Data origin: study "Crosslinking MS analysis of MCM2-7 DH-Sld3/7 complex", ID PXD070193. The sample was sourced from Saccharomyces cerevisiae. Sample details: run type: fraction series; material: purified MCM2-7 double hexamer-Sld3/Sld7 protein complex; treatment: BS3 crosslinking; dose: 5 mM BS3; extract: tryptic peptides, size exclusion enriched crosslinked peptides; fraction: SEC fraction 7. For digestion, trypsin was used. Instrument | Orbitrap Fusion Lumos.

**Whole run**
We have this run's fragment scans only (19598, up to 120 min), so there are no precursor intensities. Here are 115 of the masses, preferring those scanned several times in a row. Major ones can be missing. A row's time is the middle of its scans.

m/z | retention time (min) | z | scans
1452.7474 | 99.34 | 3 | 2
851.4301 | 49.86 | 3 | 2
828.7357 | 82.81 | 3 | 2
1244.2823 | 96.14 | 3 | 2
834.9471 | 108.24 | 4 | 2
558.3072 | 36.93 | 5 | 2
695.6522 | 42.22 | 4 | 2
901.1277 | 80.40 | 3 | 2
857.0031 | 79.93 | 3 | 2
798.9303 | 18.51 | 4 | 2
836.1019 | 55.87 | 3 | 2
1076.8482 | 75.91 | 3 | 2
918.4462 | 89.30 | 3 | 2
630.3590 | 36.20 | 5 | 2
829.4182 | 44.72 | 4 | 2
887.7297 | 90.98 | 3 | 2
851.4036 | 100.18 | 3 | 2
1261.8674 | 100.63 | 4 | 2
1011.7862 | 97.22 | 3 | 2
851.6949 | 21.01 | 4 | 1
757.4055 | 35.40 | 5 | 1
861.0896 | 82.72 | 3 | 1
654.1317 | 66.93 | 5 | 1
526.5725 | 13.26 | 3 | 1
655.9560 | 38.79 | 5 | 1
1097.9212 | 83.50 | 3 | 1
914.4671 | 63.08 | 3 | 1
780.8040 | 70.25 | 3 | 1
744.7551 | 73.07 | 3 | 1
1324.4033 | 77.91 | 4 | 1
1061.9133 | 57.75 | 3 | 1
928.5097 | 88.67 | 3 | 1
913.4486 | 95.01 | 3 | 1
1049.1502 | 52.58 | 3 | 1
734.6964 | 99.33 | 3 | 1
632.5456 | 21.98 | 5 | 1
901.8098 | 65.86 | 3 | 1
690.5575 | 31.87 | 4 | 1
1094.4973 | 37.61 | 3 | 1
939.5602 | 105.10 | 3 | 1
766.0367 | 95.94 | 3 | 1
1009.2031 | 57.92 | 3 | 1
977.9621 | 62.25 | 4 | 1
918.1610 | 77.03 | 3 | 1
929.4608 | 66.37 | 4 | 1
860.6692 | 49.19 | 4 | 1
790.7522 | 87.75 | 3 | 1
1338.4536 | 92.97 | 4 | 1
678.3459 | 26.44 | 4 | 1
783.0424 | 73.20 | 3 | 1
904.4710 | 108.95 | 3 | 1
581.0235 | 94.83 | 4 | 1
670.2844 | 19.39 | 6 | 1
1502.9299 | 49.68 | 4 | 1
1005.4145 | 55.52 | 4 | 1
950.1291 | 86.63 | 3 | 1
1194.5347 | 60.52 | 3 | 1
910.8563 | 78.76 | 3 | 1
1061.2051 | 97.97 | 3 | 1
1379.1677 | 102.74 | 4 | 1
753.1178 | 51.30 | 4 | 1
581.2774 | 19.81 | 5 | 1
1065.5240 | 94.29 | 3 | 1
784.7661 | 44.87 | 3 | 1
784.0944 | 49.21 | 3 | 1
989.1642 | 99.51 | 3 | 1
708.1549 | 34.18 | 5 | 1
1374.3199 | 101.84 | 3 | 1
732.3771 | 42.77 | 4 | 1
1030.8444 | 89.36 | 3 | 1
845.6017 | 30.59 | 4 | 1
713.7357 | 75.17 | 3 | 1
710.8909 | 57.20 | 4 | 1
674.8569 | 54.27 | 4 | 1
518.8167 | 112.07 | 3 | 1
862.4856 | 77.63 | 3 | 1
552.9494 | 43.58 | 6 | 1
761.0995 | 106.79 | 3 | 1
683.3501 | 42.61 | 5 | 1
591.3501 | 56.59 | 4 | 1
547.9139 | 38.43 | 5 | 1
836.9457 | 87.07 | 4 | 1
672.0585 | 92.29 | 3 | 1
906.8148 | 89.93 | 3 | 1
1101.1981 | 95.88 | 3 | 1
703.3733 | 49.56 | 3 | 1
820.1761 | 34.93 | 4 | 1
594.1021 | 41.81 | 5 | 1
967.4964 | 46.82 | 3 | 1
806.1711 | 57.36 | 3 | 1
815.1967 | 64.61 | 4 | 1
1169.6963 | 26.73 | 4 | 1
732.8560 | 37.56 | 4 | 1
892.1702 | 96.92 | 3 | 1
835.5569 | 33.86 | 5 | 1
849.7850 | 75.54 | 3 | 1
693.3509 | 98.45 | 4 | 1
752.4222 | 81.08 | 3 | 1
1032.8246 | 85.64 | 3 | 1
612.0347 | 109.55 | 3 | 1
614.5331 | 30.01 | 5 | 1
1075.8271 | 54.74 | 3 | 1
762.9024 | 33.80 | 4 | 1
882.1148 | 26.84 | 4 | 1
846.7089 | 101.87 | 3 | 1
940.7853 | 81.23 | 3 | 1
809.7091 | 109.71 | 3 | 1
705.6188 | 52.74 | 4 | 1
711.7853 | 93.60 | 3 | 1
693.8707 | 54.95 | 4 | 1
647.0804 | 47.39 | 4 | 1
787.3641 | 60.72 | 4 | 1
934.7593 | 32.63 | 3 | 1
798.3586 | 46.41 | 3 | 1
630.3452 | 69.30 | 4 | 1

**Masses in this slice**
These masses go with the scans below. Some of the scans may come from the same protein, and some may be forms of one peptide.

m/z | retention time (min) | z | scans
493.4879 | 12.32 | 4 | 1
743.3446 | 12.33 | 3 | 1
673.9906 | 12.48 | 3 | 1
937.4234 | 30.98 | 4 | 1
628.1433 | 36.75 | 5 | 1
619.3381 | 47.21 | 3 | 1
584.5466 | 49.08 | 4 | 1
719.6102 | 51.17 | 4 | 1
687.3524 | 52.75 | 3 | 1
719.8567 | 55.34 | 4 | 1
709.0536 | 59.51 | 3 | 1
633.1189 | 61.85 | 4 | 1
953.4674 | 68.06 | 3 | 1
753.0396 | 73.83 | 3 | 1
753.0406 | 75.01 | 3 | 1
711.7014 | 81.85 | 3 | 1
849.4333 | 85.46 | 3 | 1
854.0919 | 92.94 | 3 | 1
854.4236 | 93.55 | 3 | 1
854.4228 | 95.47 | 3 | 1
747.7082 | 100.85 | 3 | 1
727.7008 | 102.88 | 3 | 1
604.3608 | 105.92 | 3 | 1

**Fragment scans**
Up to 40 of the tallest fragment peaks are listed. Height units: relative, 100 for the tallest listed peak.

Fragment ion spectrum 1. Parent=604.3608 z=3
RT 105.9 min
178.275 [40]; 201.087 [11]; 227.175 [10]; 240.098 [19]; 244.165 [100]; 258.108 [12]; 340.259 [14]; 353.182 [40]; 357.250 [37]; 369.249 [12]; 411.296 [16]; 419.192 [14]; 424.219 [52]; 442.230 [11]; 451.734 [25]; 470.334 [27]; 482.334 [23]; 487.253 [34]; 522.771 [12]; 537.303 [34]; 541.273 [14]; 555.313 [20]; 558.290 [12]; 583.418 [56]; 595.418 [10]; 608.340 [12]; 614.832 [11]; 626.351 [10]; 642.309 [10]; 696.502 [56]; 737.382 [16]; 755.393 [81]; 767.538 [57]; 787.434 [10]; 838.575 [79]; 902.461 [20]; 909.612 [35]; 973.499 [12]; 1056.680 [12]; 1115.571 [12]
Peak assignments: y2 +PK at 244.17 | y3 +I at 357.25 | y4 +I at 470.33 | y5 +L at 583.42 | y6 +L at 696.50 | y7 +A at 767.54 | y8 +A at 838.58 | y9 +A at 909.61 | y10 +F at 1056.68 | b2 +EQ at 258.11 | b4 +LA at 442.23 | b5 +I at 555.31 | b6 +A at 626.35 | b7 +E at 755.39 | b8 +F at 902.46 | b9 +A at 973.50 | b11 +AA at 1115.57 | b2-H2O at 240.10 | b3-H2O at 353.18 | b4-H2O at 424.22 | b5-H2O at 537.30 | b6-H2O at 608.34 | b7-H2O at 737.38 | internal AE at 201.09 | internal LL at 227.18 | internal LLI at 340.26 | internal LAIA at 369.25 | internal ALLI at 411.30 | internal AEFA at 419.19
Proposed peptide: EQLAIAEFAAALLIIPK
Match confidence: near certain
From: T-complex protein 1 subunit alpha (TCP1, P12612)

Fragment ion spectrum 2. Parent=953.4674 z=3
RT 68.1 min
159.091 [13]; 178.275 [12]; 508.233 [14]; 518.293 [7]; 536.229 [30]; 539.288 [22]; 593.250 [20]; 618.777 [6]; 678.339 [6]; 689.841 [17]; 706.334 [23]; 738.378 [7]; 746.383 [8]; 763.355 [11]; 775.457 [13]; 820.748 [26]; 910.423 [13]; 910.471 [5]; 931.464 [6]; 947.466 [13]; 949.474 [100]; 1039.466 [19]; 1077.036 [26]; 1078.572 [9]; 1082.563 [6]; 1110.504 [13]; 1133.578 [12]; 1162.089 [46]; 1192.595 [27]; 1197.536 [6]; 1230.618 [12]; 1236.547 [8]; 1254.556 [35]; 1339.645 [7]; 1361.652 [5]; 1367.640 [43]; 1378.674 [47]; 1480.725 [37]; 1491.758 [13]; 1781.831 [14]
Peak assignments: y5 at 518.29 | y7 +GY at 738.38 | y9 +PN at 949.47 | y10 2+ +K at 539.29 | y11 +D at 1192.60 | y12 +W at 1378.67 | y12 2+ at 689.84 | y13 +I at 1491.76 | y13 2+ at 746.38 | y17 2+ at 910.47 | y20 2+ +GFE at 1077.04 | y21 2+ +L at 1133.58 | y22 2+ +G at 1162.09 | y23 2+ +H at 1230.62 | b5 at 536.23 | b6 +G at 593.25 | b7 +L at 706.33 | b8 +G at 763.36 | b9 +F at 910.42 | b10 +E at 1039.47 | b11 +A at 1110.50 | b12 +S at 1197.54 | b13 +G at 1254.56 | b14 +L at 1367.64 | b15 +I at 1480.73 | b17 +WD at 1781.83 | y9-H2O at 931.46 | y12-NH3 at 1361.65 | b13-H2O at 1236.55 | b13-H2O 2+ at 618.78 | a5 at 508.23 | a7 at 678.34 | a14 at 1339.65 | precursor-H2O 3+ at 947.47 | Imm-W at 159.09
Proposed peptide: C(pyrocam)AALHGLGFEASGLIWDKPNGYSNGLK
Match confidence: likely
From: Cell division control protein 7 (CDC7, P06243), if the peptide is right

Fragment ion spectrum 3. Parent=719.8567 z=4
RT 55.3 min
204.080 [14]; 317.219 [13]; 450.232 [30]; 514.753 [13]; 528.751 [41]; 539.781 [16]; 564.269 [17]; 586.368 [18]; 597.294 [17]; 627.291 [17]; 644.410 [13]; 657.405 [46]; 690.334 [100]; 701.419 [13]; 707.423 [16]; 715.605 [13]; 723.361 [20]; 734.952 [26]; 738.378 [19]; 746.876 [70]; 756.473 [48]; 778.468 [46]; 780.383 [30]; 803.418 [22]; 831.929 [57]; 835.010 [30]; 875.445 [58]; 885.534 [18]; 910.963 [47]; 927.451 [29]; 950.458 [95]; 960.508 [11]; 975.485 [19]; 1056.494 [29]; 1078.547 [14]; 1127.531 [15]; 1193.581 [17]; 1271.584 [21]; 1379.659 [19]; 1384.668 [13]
Peak assignments: y3 +GLK at 317.22 | y7 at 738.38 | y9 +PN(deam) at 950.46 | y10 +K at 1078.55 | y10 2+ at 539.78 | y11 +D at 1193.58 | y11 2+ at 597.29 | y12 +W at 1379.66 | y12 2+ at 690.33 | y13 2+ +I at 746.88 | y14 2+ +L at 803.42 | y15 2+ +G at 831.93 | y16 2+ +S at 875.45 | y17 2+ +A at 910.96 | y18 2+ +E at 975.49 | b7 at 723.36 | b8 +G at 780.38 | b9 +F at 927.45 | b10 +E at 1056.49 | b10 2+ at 528.75 | b11 +A at 1127.53 | b11 2+ at 564.27 | b13 +SG at 1271.58 | b14 +L at 1384.67 | b13-H2O 2+ at 627.29 | a2 at 204.08 | precursor-NH3 4+ at 715.61
Proposed peptide: C(cam)AALHGLGFEASGLIWDKPN(deam)GYSNGLK
Match confidence: very likely
Close rivals: C(cam)AALHGLGFEASGLIWDKPNGYSN(deam)GLK (long shot)
Too few site-determining ions to place the modification firmly.
From: Cell division control protein 7 (CDC7, P06243)

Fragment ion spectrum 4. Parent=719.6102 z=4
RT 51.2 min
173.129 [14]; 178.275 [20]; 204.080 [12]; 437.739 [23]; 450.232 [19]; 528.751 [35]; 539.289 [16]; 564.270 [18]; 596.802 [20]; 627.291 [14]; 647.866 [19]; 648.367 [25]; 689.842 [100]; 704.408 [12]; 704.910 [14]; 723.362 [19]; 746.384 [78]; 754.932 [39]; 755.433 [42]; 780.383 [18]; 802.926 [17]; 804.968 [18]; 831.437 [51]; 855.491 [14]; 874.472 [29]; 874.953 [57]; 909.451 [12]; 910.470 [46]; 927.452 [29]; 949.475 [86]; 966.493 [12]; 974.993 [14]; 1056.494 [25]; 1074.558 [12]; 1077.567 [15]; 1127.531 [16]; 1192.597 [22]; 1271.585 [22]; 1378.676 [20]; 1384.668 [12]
Relative to scan 3, this peptide measures about 0.99 Da lighter. The peaks in common include that scan's b8, b9, b10, b10 2+, b11, b11 2+, b13 and b14. Shifted by that mass, divided by the ion's charge: that scan's y9 to 949.48, y10 to 1077.57, y10 2+ to 539.29, y11 to 1192.60, y11 2+ to 596.80.
Peak assignments: y9 at 949.48 | y10 +K at 1077.57 | y10 2+ at 539.29 | y11 +D at 1192.60 | y11 2+ at 596.80 | y12 +W at 1378.68 | y12 2+ at 689.84 | y13 2+ +I at 746.38 | y14 2+ +L at 802.93 | y15 2+ +G at 831.44 | y16 2+ +S at 874.95 | y17 2+ +A at 910.47 | y18 2+ +E at 974.99 | b7 at 723.36 | b8 +G at 780.38 | b9 +F at 927.45 | b10 +E at 1056.49 | b10 2+ at 528.75 | b11 +A at 1127.53 | b11 2+ at 564.27 | b13 +SG at 1271.59 | b14 +L at 1384.67 | b13-H2O 2+ at 627.29 | a2 at 204.08
Proposed peptide: C(cam)AALHGLGFEASGLIWDKPNGYSNGLK
Match confidence: very likely
From: Cell division control protein 7 (CDC7, P06243)

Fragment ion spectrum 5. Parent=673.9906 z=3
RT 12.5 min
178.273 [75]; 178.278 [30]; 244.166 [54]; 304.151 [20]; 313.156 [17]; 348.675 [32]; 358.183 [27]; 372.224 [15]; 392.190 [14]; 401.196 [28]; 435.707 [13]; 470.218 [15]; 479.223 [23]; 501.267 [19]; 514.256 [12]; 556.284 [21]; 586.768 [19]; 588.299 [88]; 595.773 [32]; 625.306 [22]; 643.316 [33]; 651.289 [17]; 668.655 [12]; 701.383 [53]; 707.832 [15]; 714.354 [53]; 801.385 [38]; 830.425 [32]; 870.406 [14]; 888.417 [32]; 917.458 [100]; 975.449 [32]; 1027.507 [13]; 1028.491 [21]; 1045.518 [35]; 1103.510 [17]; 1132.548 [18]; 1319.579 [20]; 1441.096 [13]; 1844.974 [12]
Peak assignments: y2 +PK at 244.17 | y3 +Q at 372.22 | y4 +E at 501.27 | y5 +S at 588.30 | y6 +L at 701.38 | y7 +E at 830.43 | y8 +S at 917.46 | y9 +Q at 1045.52 | y10 +S at 1132.55 | b3 +RSN at 358.18 | b5 +PT at 556.28 | b6 +S at 643.32 | b7 +A at 714.35 | b8 +S at 801.39 | b8 2+ at 401.20 | b9 +S at 888.42 | b10 +S at 975.45 | b11 +Q at 1103.51 | b12 2+ +S at 595.77 | b13 +E at 1319.58 | y9-H2O at 1027.51 | y9-NH3 at 1028.49 | y9-H2O 2+ at 514.26 | b6-H2O at 625.31 | b6-H2O 2+ at 313.16 | b7-H2O 2+ at 348.68 | b8-H2O 2+ at 392.19 | b9-H2O at 870.41 | b9-H2O 2+ at 435.71 | b10-H2O 2+ at 479.22 | b12-H2O 2+ at 586.77 | b13-H2O 2+ at 651.29 | b14-H2O 2+ at 707.83
Proposed peptide: RSNPTSASSSQSELSEQPK
Match confidence: near certain
From: 6-phosphofructo-2-kinase 1 (PFK26, P40433)

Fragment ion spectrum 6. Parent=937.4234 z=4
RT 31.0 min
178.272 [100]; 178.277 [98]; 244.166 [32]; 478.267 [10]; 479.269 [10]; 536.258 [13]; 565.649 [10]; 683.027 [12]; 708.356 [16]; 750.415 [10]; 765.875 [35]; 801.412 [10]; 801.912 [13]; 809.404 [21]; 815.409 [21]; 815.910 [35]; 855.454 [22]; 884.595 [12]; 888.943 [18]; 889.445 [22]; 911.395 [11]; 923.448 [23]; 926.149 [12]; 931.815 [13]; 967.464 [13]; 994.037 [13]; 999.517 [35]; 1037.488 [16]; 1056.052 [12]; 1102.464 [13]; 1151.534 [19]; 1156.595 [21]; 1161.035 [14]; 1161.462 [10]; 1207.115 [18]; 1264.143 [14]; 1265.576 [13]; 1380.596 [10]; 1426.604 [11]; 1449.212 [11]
Peak assignments: y2 +PK at 244.17 | y4 +SF at 478.27 | y6 +TE at 708.36 | y7 +T at 809.40 | y8 +N at 923.45 | y9 +N at 1037.49 | y10 +N at 1151.53 | y11 +N at 1265.58 | b5 at 536.26 | b10 at 967.46 | b16 2+ at 765.88 | b17 2+ +V at 815.41 | b18 2+ +F at 888.94 | b23 2+ at 1161.04 | b17 2+ 13C at 815.91 | b18 2+ 13C at 889.45
Proposed peptide: HNNGIAASTTAAGHLNVFSNDNNC(cam)NNNNTTESFPK isolated at M+1
Match confidence: very likely
From: DDK kinase regulatory subunit DBF4 (DBF4, P32325)

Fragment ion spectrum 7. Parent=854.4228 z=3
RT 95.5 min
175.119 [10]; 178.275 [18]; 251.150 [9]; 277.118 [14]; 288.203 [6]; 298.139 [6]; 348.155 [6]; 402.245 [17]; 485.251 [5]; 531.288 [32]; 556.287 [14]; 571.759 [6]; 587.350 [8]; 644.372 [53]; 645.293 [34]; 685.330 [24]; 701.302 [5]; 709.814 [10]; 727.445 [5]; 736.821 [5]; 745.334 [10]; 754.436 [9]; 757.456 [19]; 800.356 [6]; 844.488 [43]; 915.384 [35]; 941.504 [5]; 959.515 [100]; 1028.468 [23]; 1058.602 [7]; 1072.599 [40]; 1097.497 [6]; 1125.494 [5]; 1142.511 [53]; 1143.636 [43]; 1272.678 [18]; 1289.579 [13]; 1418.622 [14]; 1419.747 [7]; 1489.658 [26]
Peak assignments: y1 +R at 175.12 | y2 +L at 288.20 | y3 +N at 402.25 | y4 +E at 531.29 | y5 +I at 644.37 | y6 +L at 757.46 | y7 +S at 844.49 | y8 +D at 959.52 | y9 +I at 1072.60 | y10 +A at 1143.64 | y11 +E at 1272.68 | y12 +F at 1419.75 | b2 +HL at 251.15 | b4 +SF at 485.25 | b5 +A at 556.29 | b6 +E at 685.33 | b7 +N(deam) at 800.36 | b8 +D at 915.38 | b9 +L at 1028.47 | b10 +N at 1142.51 | b10 2+ at 571.76 | b11 +F at 1289.58 | b11 2+ at 645.29 | b12 +E at 1418.62 | b12 2+ at 709.81 | b13 +A at 1489.66 | b13 2+ at 745.33 | y8-H2O at 941.50 | b10-NH3 at 1125.49 | b12-NH3 2+ at 701.30 | b13-NH3 2+ at 736.82 | internal FE at 277.12 | internal FAE at 348.16
Proposed peptide: HLSFAEN(deam)DLNFEAIDSLIENLR
Match confidence: near certain
From: DDK kinase regulatory subunit DBF4 (DBF4, P32325)

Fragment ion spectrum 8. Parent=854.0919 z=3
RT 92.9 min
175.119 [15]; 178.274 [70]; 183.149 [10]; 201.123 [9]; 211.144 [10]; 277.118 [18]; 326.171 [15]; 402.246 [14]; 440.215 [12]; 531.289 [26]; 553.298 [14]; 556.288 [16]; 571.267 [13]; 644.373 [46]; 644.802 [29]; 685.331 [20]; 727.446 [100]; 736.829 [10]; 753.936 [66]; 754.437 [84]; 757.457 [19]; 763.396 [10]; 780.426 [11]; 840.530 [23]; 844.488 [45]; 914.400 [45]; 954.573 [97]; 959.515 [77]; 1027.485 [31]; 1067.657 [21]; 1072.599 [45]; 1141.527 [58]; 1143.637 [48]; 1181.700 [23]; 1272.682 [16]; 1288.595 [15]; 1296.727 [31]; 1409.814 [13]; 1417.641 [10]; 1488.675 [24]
Compared with scan 7, this peptide measures about 0.99 Da lighter. Recurring here: that scan's y4, y5, y6, y7, y8, y9, y10 and y11. Moved by the same mass, divided by the ion's charge: scan 7's b8 to 914.40, b9 to 1027.49, b10 to 1141.53, b10 2+ to 571.27, b11 to 1288.60.
Peak assignments: y1 +R at 175.12 | y3 +NL at 402.25 | y4 +E at 531.29 | y5 +I at 644.37 | y6 +L at 757.46 | y7 +S at 844.49 | y8 +D at 959.52 | y9 +I at 1072.60 | y10 +A at 1143.64 | y11 +E at 1272.68 | b5 at 556.29 | b6 +E at 685.33 | b8 +ND at 914.40 | b9 +L at 1027.49 | b10 +N at 1141.53 | b10 2+ at 571.27 | b11 +F at 1288.60 | b11 2+ at 644.80 | b12 +E at 1417.64 | b13 +A at 1488.68 | internal LS at 201.12 | internal FE at 277.12
Proposed peptide: HLSFAENDLNFEAIDSLIENLR
Match confidence: near certain
From: DDK kinase regulatory subunit DBF4 (DBF4, P32325)

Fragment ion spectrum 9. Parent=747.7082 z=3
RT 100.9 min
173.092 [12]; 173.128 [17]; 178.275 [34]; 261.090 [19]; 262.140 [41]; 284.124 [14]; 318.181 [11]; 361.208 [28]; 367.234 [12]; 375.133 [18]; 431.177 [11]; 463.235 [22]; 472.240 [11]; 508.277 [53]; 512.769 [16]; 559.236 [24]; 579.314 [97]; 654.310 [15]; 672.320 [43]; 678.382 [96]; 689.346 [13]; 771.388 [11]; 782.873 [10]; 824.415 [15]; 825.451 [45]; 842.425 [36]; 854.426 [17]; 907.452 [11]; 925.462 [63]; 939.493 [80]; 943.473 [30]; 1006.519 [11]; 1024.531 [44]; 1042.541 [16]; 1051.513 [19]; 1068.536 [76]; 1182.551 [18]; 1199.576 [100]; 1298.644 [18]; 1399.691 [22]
Peak assignments: y2 +DK at 262.14 | y3 +V at 361.21 | y4 +F at 508.28 | y5 +A at 579.31 | y6 +V at 678.38 | y7 +F at 825.45 | y8 +N at 939.49 | y9 +E at 1068.54 | y10 +M at 1199.58 | y11 +V at 1298.64 | y12 +T at 1399.69 | b2 +AT at 173.09 | b4 +EE at 431.18 | b5 +Q at 559.24 | b6 +L at 672.32 | b7 +K(ac) at 842.43 | b8 +T at 943.47 | b8 2+ at 472.24 | b9 +V at 1042.54 | y9-NH3 at 1051.51 | y10-NH3 at 1182.55 | b3-H2O at 284.12 | b6-H2O at 654.31 | b7-H2O at 824.42 | b8-H2O at 925.46 | b8-H2O 2+ at 463.24 | b9-H2O at 1024.53 | b9-H2O 2+ at 512.77 | internal ME at 261.09 | internal FVA at 318.18 | internal MEN at 375.13
Proposed peptide: ATEEQLK(ac)TVMENFVAFVDK
Match confidence: very likely
From: Albumin (ALB, P02769, Bos taurus), a common contaminant

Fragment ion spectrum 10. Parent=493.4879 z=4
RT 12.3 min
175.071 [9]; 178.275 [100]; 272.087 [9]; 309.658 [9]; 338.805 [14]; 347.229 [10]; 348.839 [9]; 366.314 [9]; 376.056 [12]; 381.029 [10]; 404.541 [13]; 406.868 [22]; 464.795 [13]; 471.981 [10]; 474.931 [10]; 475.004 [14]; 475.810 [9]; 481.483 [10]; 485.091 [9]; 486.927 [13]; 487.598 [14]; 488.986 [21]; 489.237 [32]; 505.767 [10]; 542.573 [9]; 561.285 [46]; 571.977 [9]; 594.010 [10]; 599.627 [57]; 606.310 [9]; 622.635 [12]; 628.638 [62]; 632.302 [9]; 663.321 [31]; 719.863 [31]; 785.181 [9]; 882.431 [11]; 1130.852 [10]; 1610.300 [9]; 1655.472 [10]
Peak assignments: y3 +LSK at 347.23 | y8 at 882.43 | y9 2+ +K at 505.77 | y12 2+ +DAE at 663.32 | y13 2+ +I at 719.86 | y15 3+ +DK at 561.29 | y16 3+ +D at 599.63 | y17 3+ +S at 628.64 | b2 +SS at 175.07 | b3-H2O at 272.09 | precursor-H2O 4+ at 488.99 | precursor-NH3 4+ at 489.24
Proposed peptide: SSDDKIDAEKGPHDELSK
Match confidence: very likely
From: 6-phosphofructo-2-kinase 1 (PFK26, P40433)

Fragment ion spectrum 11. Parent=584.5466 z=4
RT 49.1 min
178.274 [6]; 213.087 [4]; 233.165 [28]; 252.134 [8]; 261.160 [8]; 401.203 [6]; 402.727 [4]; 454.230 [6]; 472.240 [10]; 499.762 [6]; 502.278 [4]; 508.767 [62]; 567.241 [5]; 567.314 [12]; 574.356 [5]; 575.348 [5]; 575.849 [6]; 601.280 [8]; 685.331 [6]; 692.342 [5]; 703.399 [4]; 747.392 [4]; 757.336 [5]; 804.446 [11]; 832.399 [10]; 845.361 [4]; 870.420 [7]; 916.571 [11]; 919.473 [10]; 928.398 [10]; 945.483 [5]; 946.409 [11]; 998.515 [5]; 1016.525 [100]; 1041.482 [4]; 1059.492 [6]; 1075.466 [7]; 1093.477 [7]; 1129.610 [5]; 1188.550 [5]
Peak assignments: y4 at 574.36 | y5 +E at 703.40 | y6 +T at 804.45 | y6 2+ at 402.73 | y7 +D at 919.47 | y8 +P at 1016.53 | y8 2+ at 508.77 | y9 +L at 1129.61 | y17 3+ at 692.34 | b2 +LF at 261.16 | b7 at 832.40 | b8 +I at 945.48 | y8-H2O at 998.52 | y8-H2O 2+ at 499.76 | b10-H2O at 1188.55 | a2 at 233.17 | internal PD at 213.09 | internal PDTEK(cm)Q at 757.34
Proposed peptide: LFTFHADIC(cam)TLPDTEK(cm)QIK
Match confidence: likely
Close rivals: LFTFHADIC(cam)TLPDTEKQIK(cm) (long shot)
Too few site-determining ions to place the modification firmly.
From: Albumin (ALB, P02769, Bos taurus), a common contaminant, if the peptide is right

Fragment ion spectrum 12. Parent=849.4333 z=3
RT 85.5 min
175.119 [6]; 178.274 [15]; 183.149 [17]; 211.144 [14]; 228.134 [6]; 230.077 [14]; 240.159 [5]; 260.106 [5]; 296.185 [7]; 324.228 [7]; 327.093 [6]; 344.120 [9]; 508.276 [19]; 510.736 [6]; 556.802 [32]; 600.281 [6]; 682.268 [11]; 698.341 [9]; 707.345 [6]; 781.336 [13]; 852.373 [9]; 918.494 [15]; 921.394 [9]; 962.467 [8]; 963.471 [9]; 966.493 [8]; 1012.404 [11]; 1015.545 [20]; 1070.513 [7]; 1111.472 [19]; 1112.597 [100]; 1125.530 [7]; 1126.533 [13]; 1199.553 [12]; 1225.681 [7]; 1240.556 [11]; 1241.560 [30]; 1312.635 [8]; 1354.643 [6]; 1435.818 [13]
Peak assignments: y8 at 918.49 | y9 +P at 1015.55 | y9 2+ at 508.28 | y10 +P at 1112.60 | y10 2+ at 556.80 | y11 +L at 1225.68 | y13 +PL at 1435.82 | b2 +VC(cam) at 260.11 | b5 +QYM at 682.27 | b6 +V at 781.34 | b7 +A at 852.37 | b8 +C(cam) at 1012.40 | b9 +V at 1111.47 | internal PL-CO at 183.15 | internal PL at 211.14 | internal PLL at 324.23
Proposed peptide: VC(cam)QYMVAC(cam)VPLLPPPEDVAFLK
Match confidence: very likely
From: 26S proteasome regulatory subunit RPN1 (RPN1, P38764)

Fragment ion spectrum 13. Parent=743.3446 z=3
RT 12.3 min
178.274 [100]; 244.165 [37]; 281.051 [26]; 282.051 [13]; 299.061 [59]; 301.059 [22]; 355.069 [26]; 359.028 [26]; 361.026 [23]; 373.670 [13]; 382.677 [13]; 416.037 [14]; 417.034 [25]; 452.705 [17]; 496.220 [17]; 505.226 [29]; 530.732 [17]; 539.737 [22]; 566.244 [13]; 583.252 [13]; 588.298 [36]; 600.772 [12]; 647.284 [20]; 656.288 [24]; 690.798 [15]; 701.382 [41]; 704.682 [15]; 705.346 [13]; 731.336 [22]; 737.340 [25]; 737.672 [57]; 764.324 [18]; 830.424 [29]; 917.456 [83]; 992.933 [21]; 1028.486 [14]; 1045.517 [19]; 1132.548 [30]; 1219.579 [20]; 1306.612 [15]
Relative to scan 5, the neutral mass is about 208.06 Da heavier. Recurring here: that scan's y2, y5, y6, y7, y8, y9 and y10. Shifted by that mass, divided by the ion's charge: that scan's b3 to 566.24 (b4 here), b8 2+ to 505.23 (b9 2+ here).
Peak assignments: y2 +PK at 244.17 | y5 +SEQ at 588.30 | y6 +L at 701.38 | y7 +E at 830.42 | y8 +S at 917.46 | y9 +Q at 1045.52 | y10 +S at 1132.55 | y11 +S at 1219.58 | y12 +S at 1306.61 | b4 at 566.24 | b6 2+ +PT at 382.68 | b9 2+ +SAS at 505.23 | b12 2+ +SSQ at 656.29 | b14 2+ +SE at 764.32 | b18 2+ at 992.93 | y9-NH3 at 1028.49 | b6-H2O 2+ at 373.67 | b8-H2O 2+ at 452.71 | b9-H2O 2+ at 496.22 | b10-H2O 2+ at 539.74 | b11-H2O 2+ at 583.25 | b12-H2O 2+ at 647.28 | b13-H2O 2+ at 690.80 | precursor-H2O 3+ at 737.34 | precursor-NH3 3+ at 737.67 | internal S(ph)N at 282.05
Proposed peptide: KRS(ph)NPTSASSSQSELSEQPK
Match confidence: likely
Close rivals: KRSNPT(ph)SASSSQSELSEQPK (long shot); KRSNPTS(ph)ASSSQSELSEQPK (long shot)
Too few site-determining ions to place the modification firmly.
From: 6-phosphofructo-2-kinase 1 (PFK26, P40433)

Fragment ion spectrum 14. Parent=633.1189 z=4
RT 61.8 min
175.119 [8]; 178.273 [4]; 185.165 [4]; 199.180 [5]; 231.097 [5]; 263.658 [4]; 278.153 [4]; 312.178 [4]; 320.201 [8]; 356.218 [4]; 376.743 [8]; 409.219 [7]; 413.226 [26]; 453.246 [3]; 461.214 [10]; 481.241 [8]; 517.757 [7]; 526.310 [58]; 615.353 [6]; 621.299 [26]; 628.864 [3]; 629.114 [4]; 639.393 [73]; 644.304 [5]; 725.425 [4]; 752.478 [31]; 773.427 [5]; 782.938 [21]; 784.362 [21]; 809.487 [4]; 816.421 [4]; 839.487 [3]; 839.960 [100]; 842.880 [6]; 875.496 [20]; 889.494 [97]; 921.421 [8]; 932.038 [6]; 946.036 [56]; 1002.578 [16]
Peak assignments: y1 +R at 175.12 | y2 +H at 312.18 | y3 +T at 413.23 | y4 +I at 526.31 | y4 2+ at 263.66 | y5 +I at 639.39 | y5 2+ at 320.20 | y6 +L at 752.48 | y6 2+ at 376.74 | b7 at 809.49 | b12 2+ at 725.43 | b13 2+ +D at 782.94 | b14 2+ +N at 839.96 | b15 2+ +V at 889.49 | b16 2+ +L at 946.04 | b17 2+ +I at 1002.58 | precursor-NH3 4+ at 628.86 | internal TE at 231.10 | precursor-NH3 4+ 13C at 629.11
Proposed peptide: LRPVITELERIEDNVLIITHR
Match confidence: near certain
From: 6-phosphofructo-2-kinase 1 (PFK26, P40433)

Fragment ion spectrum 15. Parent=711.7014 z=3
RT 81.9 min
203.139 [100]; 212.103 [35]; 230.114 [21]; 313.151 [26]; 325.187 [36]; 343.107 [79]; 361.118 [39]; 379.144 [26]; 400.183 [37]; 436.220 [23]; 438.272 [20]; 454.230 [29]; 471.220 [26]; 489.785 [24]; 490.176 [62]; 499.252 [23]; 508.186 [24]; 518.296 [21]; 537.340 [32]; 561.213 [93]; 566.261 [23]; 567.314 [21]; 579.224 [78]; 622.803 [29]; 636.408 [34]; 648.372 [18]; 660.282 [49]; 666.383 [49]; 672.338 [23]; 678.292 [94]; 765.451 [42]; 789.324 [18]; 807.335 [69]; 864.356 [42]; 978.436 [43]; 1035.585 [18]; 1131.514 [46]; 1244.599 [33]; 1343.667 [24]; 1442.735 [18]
Peak assignments: y2 +LA at 203.14 | b3 +EAC(cam) at 361.12 | b4 +F at 508.19 | b5 +A at 579.22 | b6 +V at 678.29 | b7 +E at 807.34 | b8 +G at 864.36 | b10 +PK(ac) at 1131.51 | b10 2+ at 566.26 | b11 +L at 1244.60 | b11 2+ at 622.80 | b12 +V at 1343.67 | b12 2+ at 672.34 | b13 +V at 1442.74 | b3-H2O at 343.11 | b4-H2O at 490.18 | b5-H2O at 561.21 | b6-H2O at 660.28 | b7-H2O at 789.32 | internal TQ-H2O at 212.10 | internal TQ at 230.11 | internal GPK(ac) at 325.19 | internal AC(cam)F at 379.14 | internal GPK(ac)L at 438.27 | internal EGPK(ac) at 454.23
Proposed peptide: EAC(cam)FAVEGPK(ac)LVVSTQTALA
Match confidence: very likely
From: Albumin (ALB, P02769, Bos taurus), a common contaminant

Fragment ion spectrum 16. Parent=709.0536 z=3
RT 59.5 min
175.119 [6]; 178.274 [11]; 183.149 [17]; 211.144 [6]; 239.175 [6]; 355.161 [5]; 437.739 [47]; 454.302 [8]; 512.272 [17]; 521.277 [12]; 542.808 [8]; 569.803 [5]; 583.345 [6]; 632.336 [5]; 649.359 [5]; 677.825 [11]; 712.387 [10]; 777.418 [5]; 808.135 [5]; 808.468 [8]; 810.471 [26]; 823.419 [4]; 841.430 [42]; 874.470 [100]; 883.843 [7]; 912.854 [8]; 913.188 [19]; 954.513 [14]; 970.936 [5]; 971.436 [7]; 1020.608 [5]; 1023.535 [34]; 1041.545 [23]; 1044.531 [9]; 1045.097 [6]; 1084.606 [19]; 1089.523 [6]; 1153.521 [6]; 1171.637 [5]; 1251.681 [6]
Peak assignments: y7 at 841.43 | y8 +I at 954.51 | y9 +S at 1041.55 | y9 2+ at 521.28 | b7 at 712.39 | y9-H2O at 1023.54 | y9-H2O 2+ at 512.27
Proposed peptide: VGDIVDIKANGSIQKGM(ox)PHK isolated at M+2
Match confidence: toss-up
From: Large ribosomal subunit protein eL21A (RPL21A, Q02753) (or a close relative), if the peptide is right

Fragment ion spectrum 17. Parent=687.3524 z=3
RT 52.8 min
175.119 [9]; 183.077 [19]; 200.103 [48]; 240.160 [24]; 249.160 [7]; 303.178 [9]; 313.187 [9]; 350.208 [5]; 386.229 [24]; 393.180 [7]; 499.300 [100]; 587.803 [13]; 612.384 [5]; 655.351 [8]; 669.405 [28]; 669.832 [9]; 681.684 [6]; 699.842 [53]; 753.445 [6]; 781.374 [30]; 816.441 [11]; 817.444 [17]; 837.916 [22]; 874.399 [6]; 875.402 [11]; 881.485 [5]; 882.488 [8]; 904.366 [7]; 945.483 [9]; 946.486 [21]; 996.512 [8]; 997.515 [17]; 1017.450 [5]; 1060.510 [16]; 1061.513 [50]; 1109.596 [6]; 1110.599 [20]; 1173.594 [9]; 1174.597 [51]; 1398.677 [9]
Peak assignments: no ion series assigned
Proposed peptide: unidentified

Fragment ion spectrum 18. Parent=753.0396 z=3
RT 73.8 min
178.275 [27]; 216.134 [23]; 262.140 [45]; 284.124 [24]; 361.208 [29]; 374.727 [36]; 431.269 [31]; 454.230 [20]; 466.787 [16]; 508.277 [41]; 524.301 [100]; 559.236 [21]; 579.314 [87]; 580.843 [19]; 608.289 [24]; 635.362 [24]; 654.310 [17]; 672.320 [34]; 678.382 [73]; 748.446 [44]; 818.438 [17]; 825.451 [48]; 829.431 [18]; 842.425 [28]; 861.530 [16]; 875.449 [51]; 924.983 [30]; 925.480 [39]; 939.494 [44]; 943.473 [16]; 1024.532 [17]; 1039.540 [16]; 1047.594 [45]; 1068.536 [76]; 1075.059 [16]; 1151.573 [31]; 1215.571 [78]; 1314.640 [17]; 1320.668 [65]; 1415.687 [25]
Relative to scan 9, this peptide measures about 15.99 Da heavier. Shared peaks include scan 9's y2, y3, y4, y5, y6, y7, y8 and y9. Shifted by that mass: that scan's y10 to 1215.57, y11 to 1314.64, y12 to 1415.69.
Peak assignments: y2 +DK at 262.14 | y3 +V at 361.21 | y4 +F at 508.28 | y5 +A at 579.31 | y6 +V at 678.38 | y7 +F at 825.45 | y8 +N at 939.49 | y9 +E at 1068.54 | y10 +M(ox) at 1215.57 | y10 2+ at 608.29 | y11 +V at 1314.64 | y12 +T at 1415.69 | b5 at 559.24 | b6 +L at 672.32 | b7 +K(ac) at 842.43 | b8 +T at 943.47 | y10-CH4SO at 1151.57 | b3-H2O at 284.12 | b6-H2O at 654.31 | b9-H2O at 1024.53
Proposed peptide: ATEEQLK(ac)TVM(ox)ENFVAFVDK
Match confidence: very likely
From: Albumin (ALB, P02769, Bos taurus), a common contaminant

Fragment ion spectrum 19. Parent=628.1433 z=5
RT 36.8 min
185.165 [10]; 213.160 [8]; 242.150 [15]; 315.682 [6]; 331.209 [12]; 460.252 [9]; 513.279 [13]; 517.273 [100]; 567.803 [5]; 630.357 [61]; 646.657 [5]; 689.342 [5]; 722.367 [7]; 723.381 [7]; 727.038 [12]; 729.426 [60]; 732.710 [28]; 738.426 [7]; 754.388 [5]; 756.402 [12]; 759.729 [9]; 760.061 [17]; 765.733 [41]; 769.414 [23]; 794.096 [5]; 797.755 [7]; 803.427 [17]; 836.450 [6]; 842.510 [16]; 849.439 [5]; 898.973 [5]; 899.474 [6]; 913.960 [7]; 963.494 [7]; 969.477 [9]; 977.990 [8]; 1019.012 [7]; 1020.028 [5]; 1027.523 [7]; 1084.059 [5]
Peak assignments: no ion series assigned
Proposed peptide: unassigned

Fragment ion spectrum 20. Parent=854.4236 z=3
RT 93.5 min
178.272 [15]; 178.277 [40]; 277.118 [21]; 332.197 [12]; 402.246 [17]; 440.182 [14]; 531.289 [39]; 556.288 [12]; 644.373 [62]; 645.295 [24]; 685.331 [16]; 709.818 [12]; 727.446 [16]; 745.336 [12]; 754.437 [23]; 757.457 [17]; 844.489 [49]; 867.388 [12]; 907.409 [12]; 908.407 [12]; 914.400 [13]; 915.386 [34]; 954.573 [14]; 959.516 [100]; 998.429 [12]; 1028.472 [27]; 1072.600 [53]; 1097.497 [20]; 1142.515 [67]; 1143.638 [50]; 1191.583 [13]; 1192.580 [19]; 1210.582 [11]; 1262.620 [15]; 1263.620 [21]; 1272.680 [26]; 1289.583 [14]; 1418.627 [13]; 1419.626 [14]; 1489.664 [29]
The same precursor as scan 7, but 2 min earlier. Recurring here: scan 7's y4, y5, y6, y7, y8, y9, y10 and y11.
Peak assignments: y3 +NLR at 402.25 | y4 +E at 531.29 | y5 +I at 644.37 | y6 +L at 757.46 | y7 +S at 844.49 | y8 +D at 959.52 | y9 +I at 1072.60 | y10 +A at 1143.64 | y11 +E at 1272.68 | b5 at 556.29 | b6 +E at 685.33 | b8 +N(deam)D at 915.39 | b9 +L at 1028.47 | b10 +N at 1142.52 | b11 +F at 1289.58 | b11 2+ at 645.30 | b12 +E at 1418.63 | b12 2+ at 709.82 | b13 +A at 1489.66 | b13 2+ at 745.34 | internal FE at 277.12 | b12 13C at 1419.63
Proposed peptide: HLSFAEN(deam)DLNFEAIDSLIENLR
Match confidence: very likely
Close rivals: HLSFAENDLN(deam)FEAIDSLIENLR (long shot)
Too few site-determining ions to place the modification firmly.
From: DDK kinase regulatory subunit DBF4 (DBF4, P32325)

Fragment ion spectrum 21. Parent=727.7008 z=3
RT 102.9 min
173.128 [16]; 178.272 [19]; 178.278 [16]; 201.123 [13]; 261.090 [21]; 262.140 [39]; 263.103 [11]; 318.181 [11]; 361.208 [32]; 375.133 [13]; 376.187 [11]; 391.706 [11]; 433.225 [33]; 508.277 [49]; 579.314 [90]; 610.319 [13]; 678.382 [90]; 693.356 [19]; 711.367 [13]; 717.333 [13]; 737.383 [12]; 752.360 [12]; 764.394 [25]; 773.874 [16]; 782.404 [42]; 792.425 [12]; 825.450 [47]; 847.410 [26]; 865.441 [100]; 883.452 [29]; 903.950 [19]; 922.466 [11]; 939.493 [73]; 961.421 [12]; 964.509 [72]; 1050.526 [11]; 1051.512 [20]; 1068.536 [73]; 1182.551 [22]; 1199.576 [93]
Peak assignments: y2 +DK at 262.14 | y3 +V at 361.21 | y4 +F at 508.28 | y5 +A at 579.31 | y6 +V at 678.38 | y7 +F at 825.45 | y8 +N at 939.49 | y9 +E at 1068.54 | y10 +M at 1199.58 | y13 2+ +KTV at 764.39 | b7 at 782.40 | b7 2+ at 391.71 | b8 +T at 883.45 | b13 2+ at 752.36 | y8-NH3 at 922.47 | y9-H2O at 1050.53 | y9-NH3 at 1051.51 | y10-NH3 at 1182.55 | b8-H2O at 865.44 | b8-H2O 2+ at 433.23 | b9-H2O at 964.51 | internal TV-CO at 173.13 | internal TV at 201.12 | internal ME at 261.09 | internal FVA at 318.18 | internal MEN at 375.13
Proposed peptide: AT(-h2o)EEQLKTVMENFVAFVDK
Match confidence: toss-up
Close rivals: ATEE(-h2o)QLKTVMENFVAFVDK (long shot); ATE(-h2o)EQLKTVMENFVAFVDK (long shot)
Too few site-determining ions to place the modification firmly.
From: Albumin (ALB, P02769, Bos taurus), a common contaminant, if the peptide is right

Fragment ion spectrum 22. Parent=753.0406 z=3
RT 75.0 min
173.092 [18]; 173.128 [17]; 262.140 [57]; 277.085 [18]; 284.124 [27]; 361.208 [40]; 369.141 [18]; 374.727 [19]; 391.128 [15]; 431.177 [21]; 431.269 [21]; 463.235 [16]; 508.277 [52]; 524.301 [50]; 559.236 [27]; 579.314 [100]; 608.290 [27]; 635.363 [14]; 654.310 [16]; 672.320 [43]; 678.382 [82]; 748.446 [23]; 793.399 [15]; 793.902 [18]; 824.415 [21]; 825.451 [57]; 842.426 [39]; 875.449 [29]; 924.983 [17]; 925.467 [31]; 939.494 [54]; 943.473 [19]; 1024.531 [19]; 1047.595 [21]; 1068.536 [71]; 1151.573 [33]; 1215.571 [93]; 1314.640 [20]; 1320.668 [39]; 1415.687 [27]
Same precursor as scan 18. Shared peaks include scan 18's y6, y7, y8, y9, y10, y10 2+, y11 and y12.
Peak assignments: y2 +DK at 262.14 | y3 +V at 361.21 | y4 +F at 508.28 | y5 +A at 579.31 | y6 +V at 678.38 | y7 +F at 825.45 | y8 +N at 939.49 | y9 +E at 1068.54 | y10 +M(ox) at 1215.57 | y10 2+ at 608.29 | y11 +V at 1314.64 | y12 +T at 1415.69 | y13 2+ +K(ac) at 793.40 | b2 +AT at 173.09 | b4 +EE at 431.18 | b5 +Q at 559.24 | b6 +L at 672.32 | b7 +K(ac) at 842.43 | b8 +T at 943.47 | y10-CH4SO at 1151.57 | b3-H2O at 284.12 | b6-H2O at 654.31 | b7-H2O at 824.42 | b8-H2O at 925.47 | b8-H2O 2+ at 463.24 | b9-H2O at 1024.53 | internal M(ox)E at 277.09 | internal M(ox)EN at 391.13 | y13 2+ 13C at 793.90
Proposed peptide: ATEEQLK(ac)TVM(ox)ENFVAFVDK
Match confidence: very likely
From: Albumin (ALB, P02769, Bos taurus), a common contaminant

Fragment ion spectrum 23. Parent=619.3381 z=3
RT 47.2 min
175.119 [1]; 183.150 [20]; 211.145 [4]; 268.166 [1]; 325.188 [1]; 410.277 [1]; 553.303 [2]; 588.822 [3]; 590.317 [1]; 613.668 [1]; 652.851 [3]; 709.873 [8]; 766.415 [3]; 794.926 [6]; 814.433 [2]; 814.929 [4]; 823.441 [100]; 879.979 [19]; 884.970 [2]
Peak assignments: no ion series assigned
Proposed peptide: no peptide assigned

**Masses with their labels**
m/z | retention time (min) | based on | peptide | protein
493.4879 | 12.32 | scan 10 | SSDDKIDAEKGPHDELSK | PFK26
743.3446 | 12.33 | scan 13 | KRS(ph)NPTSASSSQSELSEQPK (site uncertain) | PFK26
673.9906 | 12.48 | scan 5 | RSNPTSASSSQSELSEQPK | PFK26
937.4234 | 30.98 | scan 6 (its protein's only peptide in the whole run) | HNNGIAASTTAAGHLNVFSNDNNC(cam)NNNNTTESFPK isolated at M+1 | DBF4 (rests on one peptide)
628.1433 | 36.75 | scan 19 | unknown | -
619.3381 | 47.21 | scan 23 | unknown | -
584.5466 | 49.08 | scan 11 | LFTFHADIC(cam)TLPDTEK(cm)QIK (uncertain) | ALB of Bos taurus, a contaminant, if the peptide is right
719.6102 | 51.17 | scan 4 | C(cam)AALHGLGFEASGLIWDKPNGYSNGLK | CDC7
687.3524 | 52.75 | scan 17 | unknown | -
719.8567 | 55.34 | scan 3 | C(cam)AALHGLGFEASGLIWDKPN(deam)GYSNGLK (site uncertain) | CDC7
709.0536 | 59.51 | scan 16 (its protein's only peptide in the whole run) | VGDIVDIKANGSIQKGM(ox)PHK isolated at M+2 (uncertain) | RPL21A (or a close relative), if the peptide is right (rests on one peptide)
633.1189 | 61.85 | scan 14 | LRPVITELERIEDNVLIITHR | PFK26
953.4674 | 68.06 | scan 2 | C(pyrocam)AALHGLGFEASGLIWDKPNGYSNGLK (uncertain) | CDC7, if the peptide is right
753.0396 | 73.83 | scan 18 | ATEEQLK(ac)TVM(ox)ENFVAFVDK | ALB of Bos taurus, a contaminant
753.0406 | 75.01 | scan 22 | ATEEQLK(ac)TVM(ox)ENFVAFVDK | ALB of Bos taurus, a contaminant
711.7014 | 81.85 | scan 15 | EAC(cam)FAVEGPK(ac)LVVSTQTALA | ALB of Bos taurus, a contaminant
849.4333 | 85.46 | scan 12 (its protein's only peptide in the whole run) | VC(cam)QYMVAC(cam)VPLLPPPEDVAFLK | RPN1 (rests on one peptide)
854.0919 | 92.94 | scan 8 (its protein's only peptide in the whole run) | HLSFAENDLNFEAIDSLIENLR | DBF4 (rests on one peptide)
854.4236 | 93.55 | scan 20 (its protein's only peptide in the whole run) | HLSFAEN(deam)DLNFEAIDSLIENLR (site uncertain) | DBF4 (rests on one peptide)
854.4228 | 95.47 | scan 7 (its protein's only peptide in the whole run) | HLSFAEN(deam)DLNFEAIDSLIENLR | DBF4 (rests on one peptide)
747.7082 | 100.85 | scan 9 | ATEEQLK(ac)TVMENFVAFVDK | ALB of Bos taurus, a contaminant
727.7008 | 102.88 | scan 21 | AT(-h2o)EEQLKTVMENFVAFVDK (only a guess) | ALB of Bos taurus, a contaminant, if the peptide is right
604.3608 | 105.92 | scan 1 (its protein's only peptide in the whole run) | EQLAIAEFAAALLIIPK | TCP1 (rests on one peptide)

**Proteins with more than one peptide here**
- Scans 5, 10, 13 and 14: 4 peptides of 6-phosphofructo-2-kinase 1 (PFK26, P40433). These scans cover residues 42-59, 546-566 and 665-684 of its 827 residues.
- Scans 6, 7, 8 and 20: 2 peptides of DDK kinase regulatory subunit DBF4 (DBF4, P32325). These scans cover residues 22-56 and 680-701 of its 704 residues.
- Scans 9, 15, 18 and 22: 2 peptides of Albumin (ALB, P02769, Bos taurus), a common contaminant. These scans cover residues 562-580 and 588-607 of its 607 residues. Scans 11 and 21 may belong here too.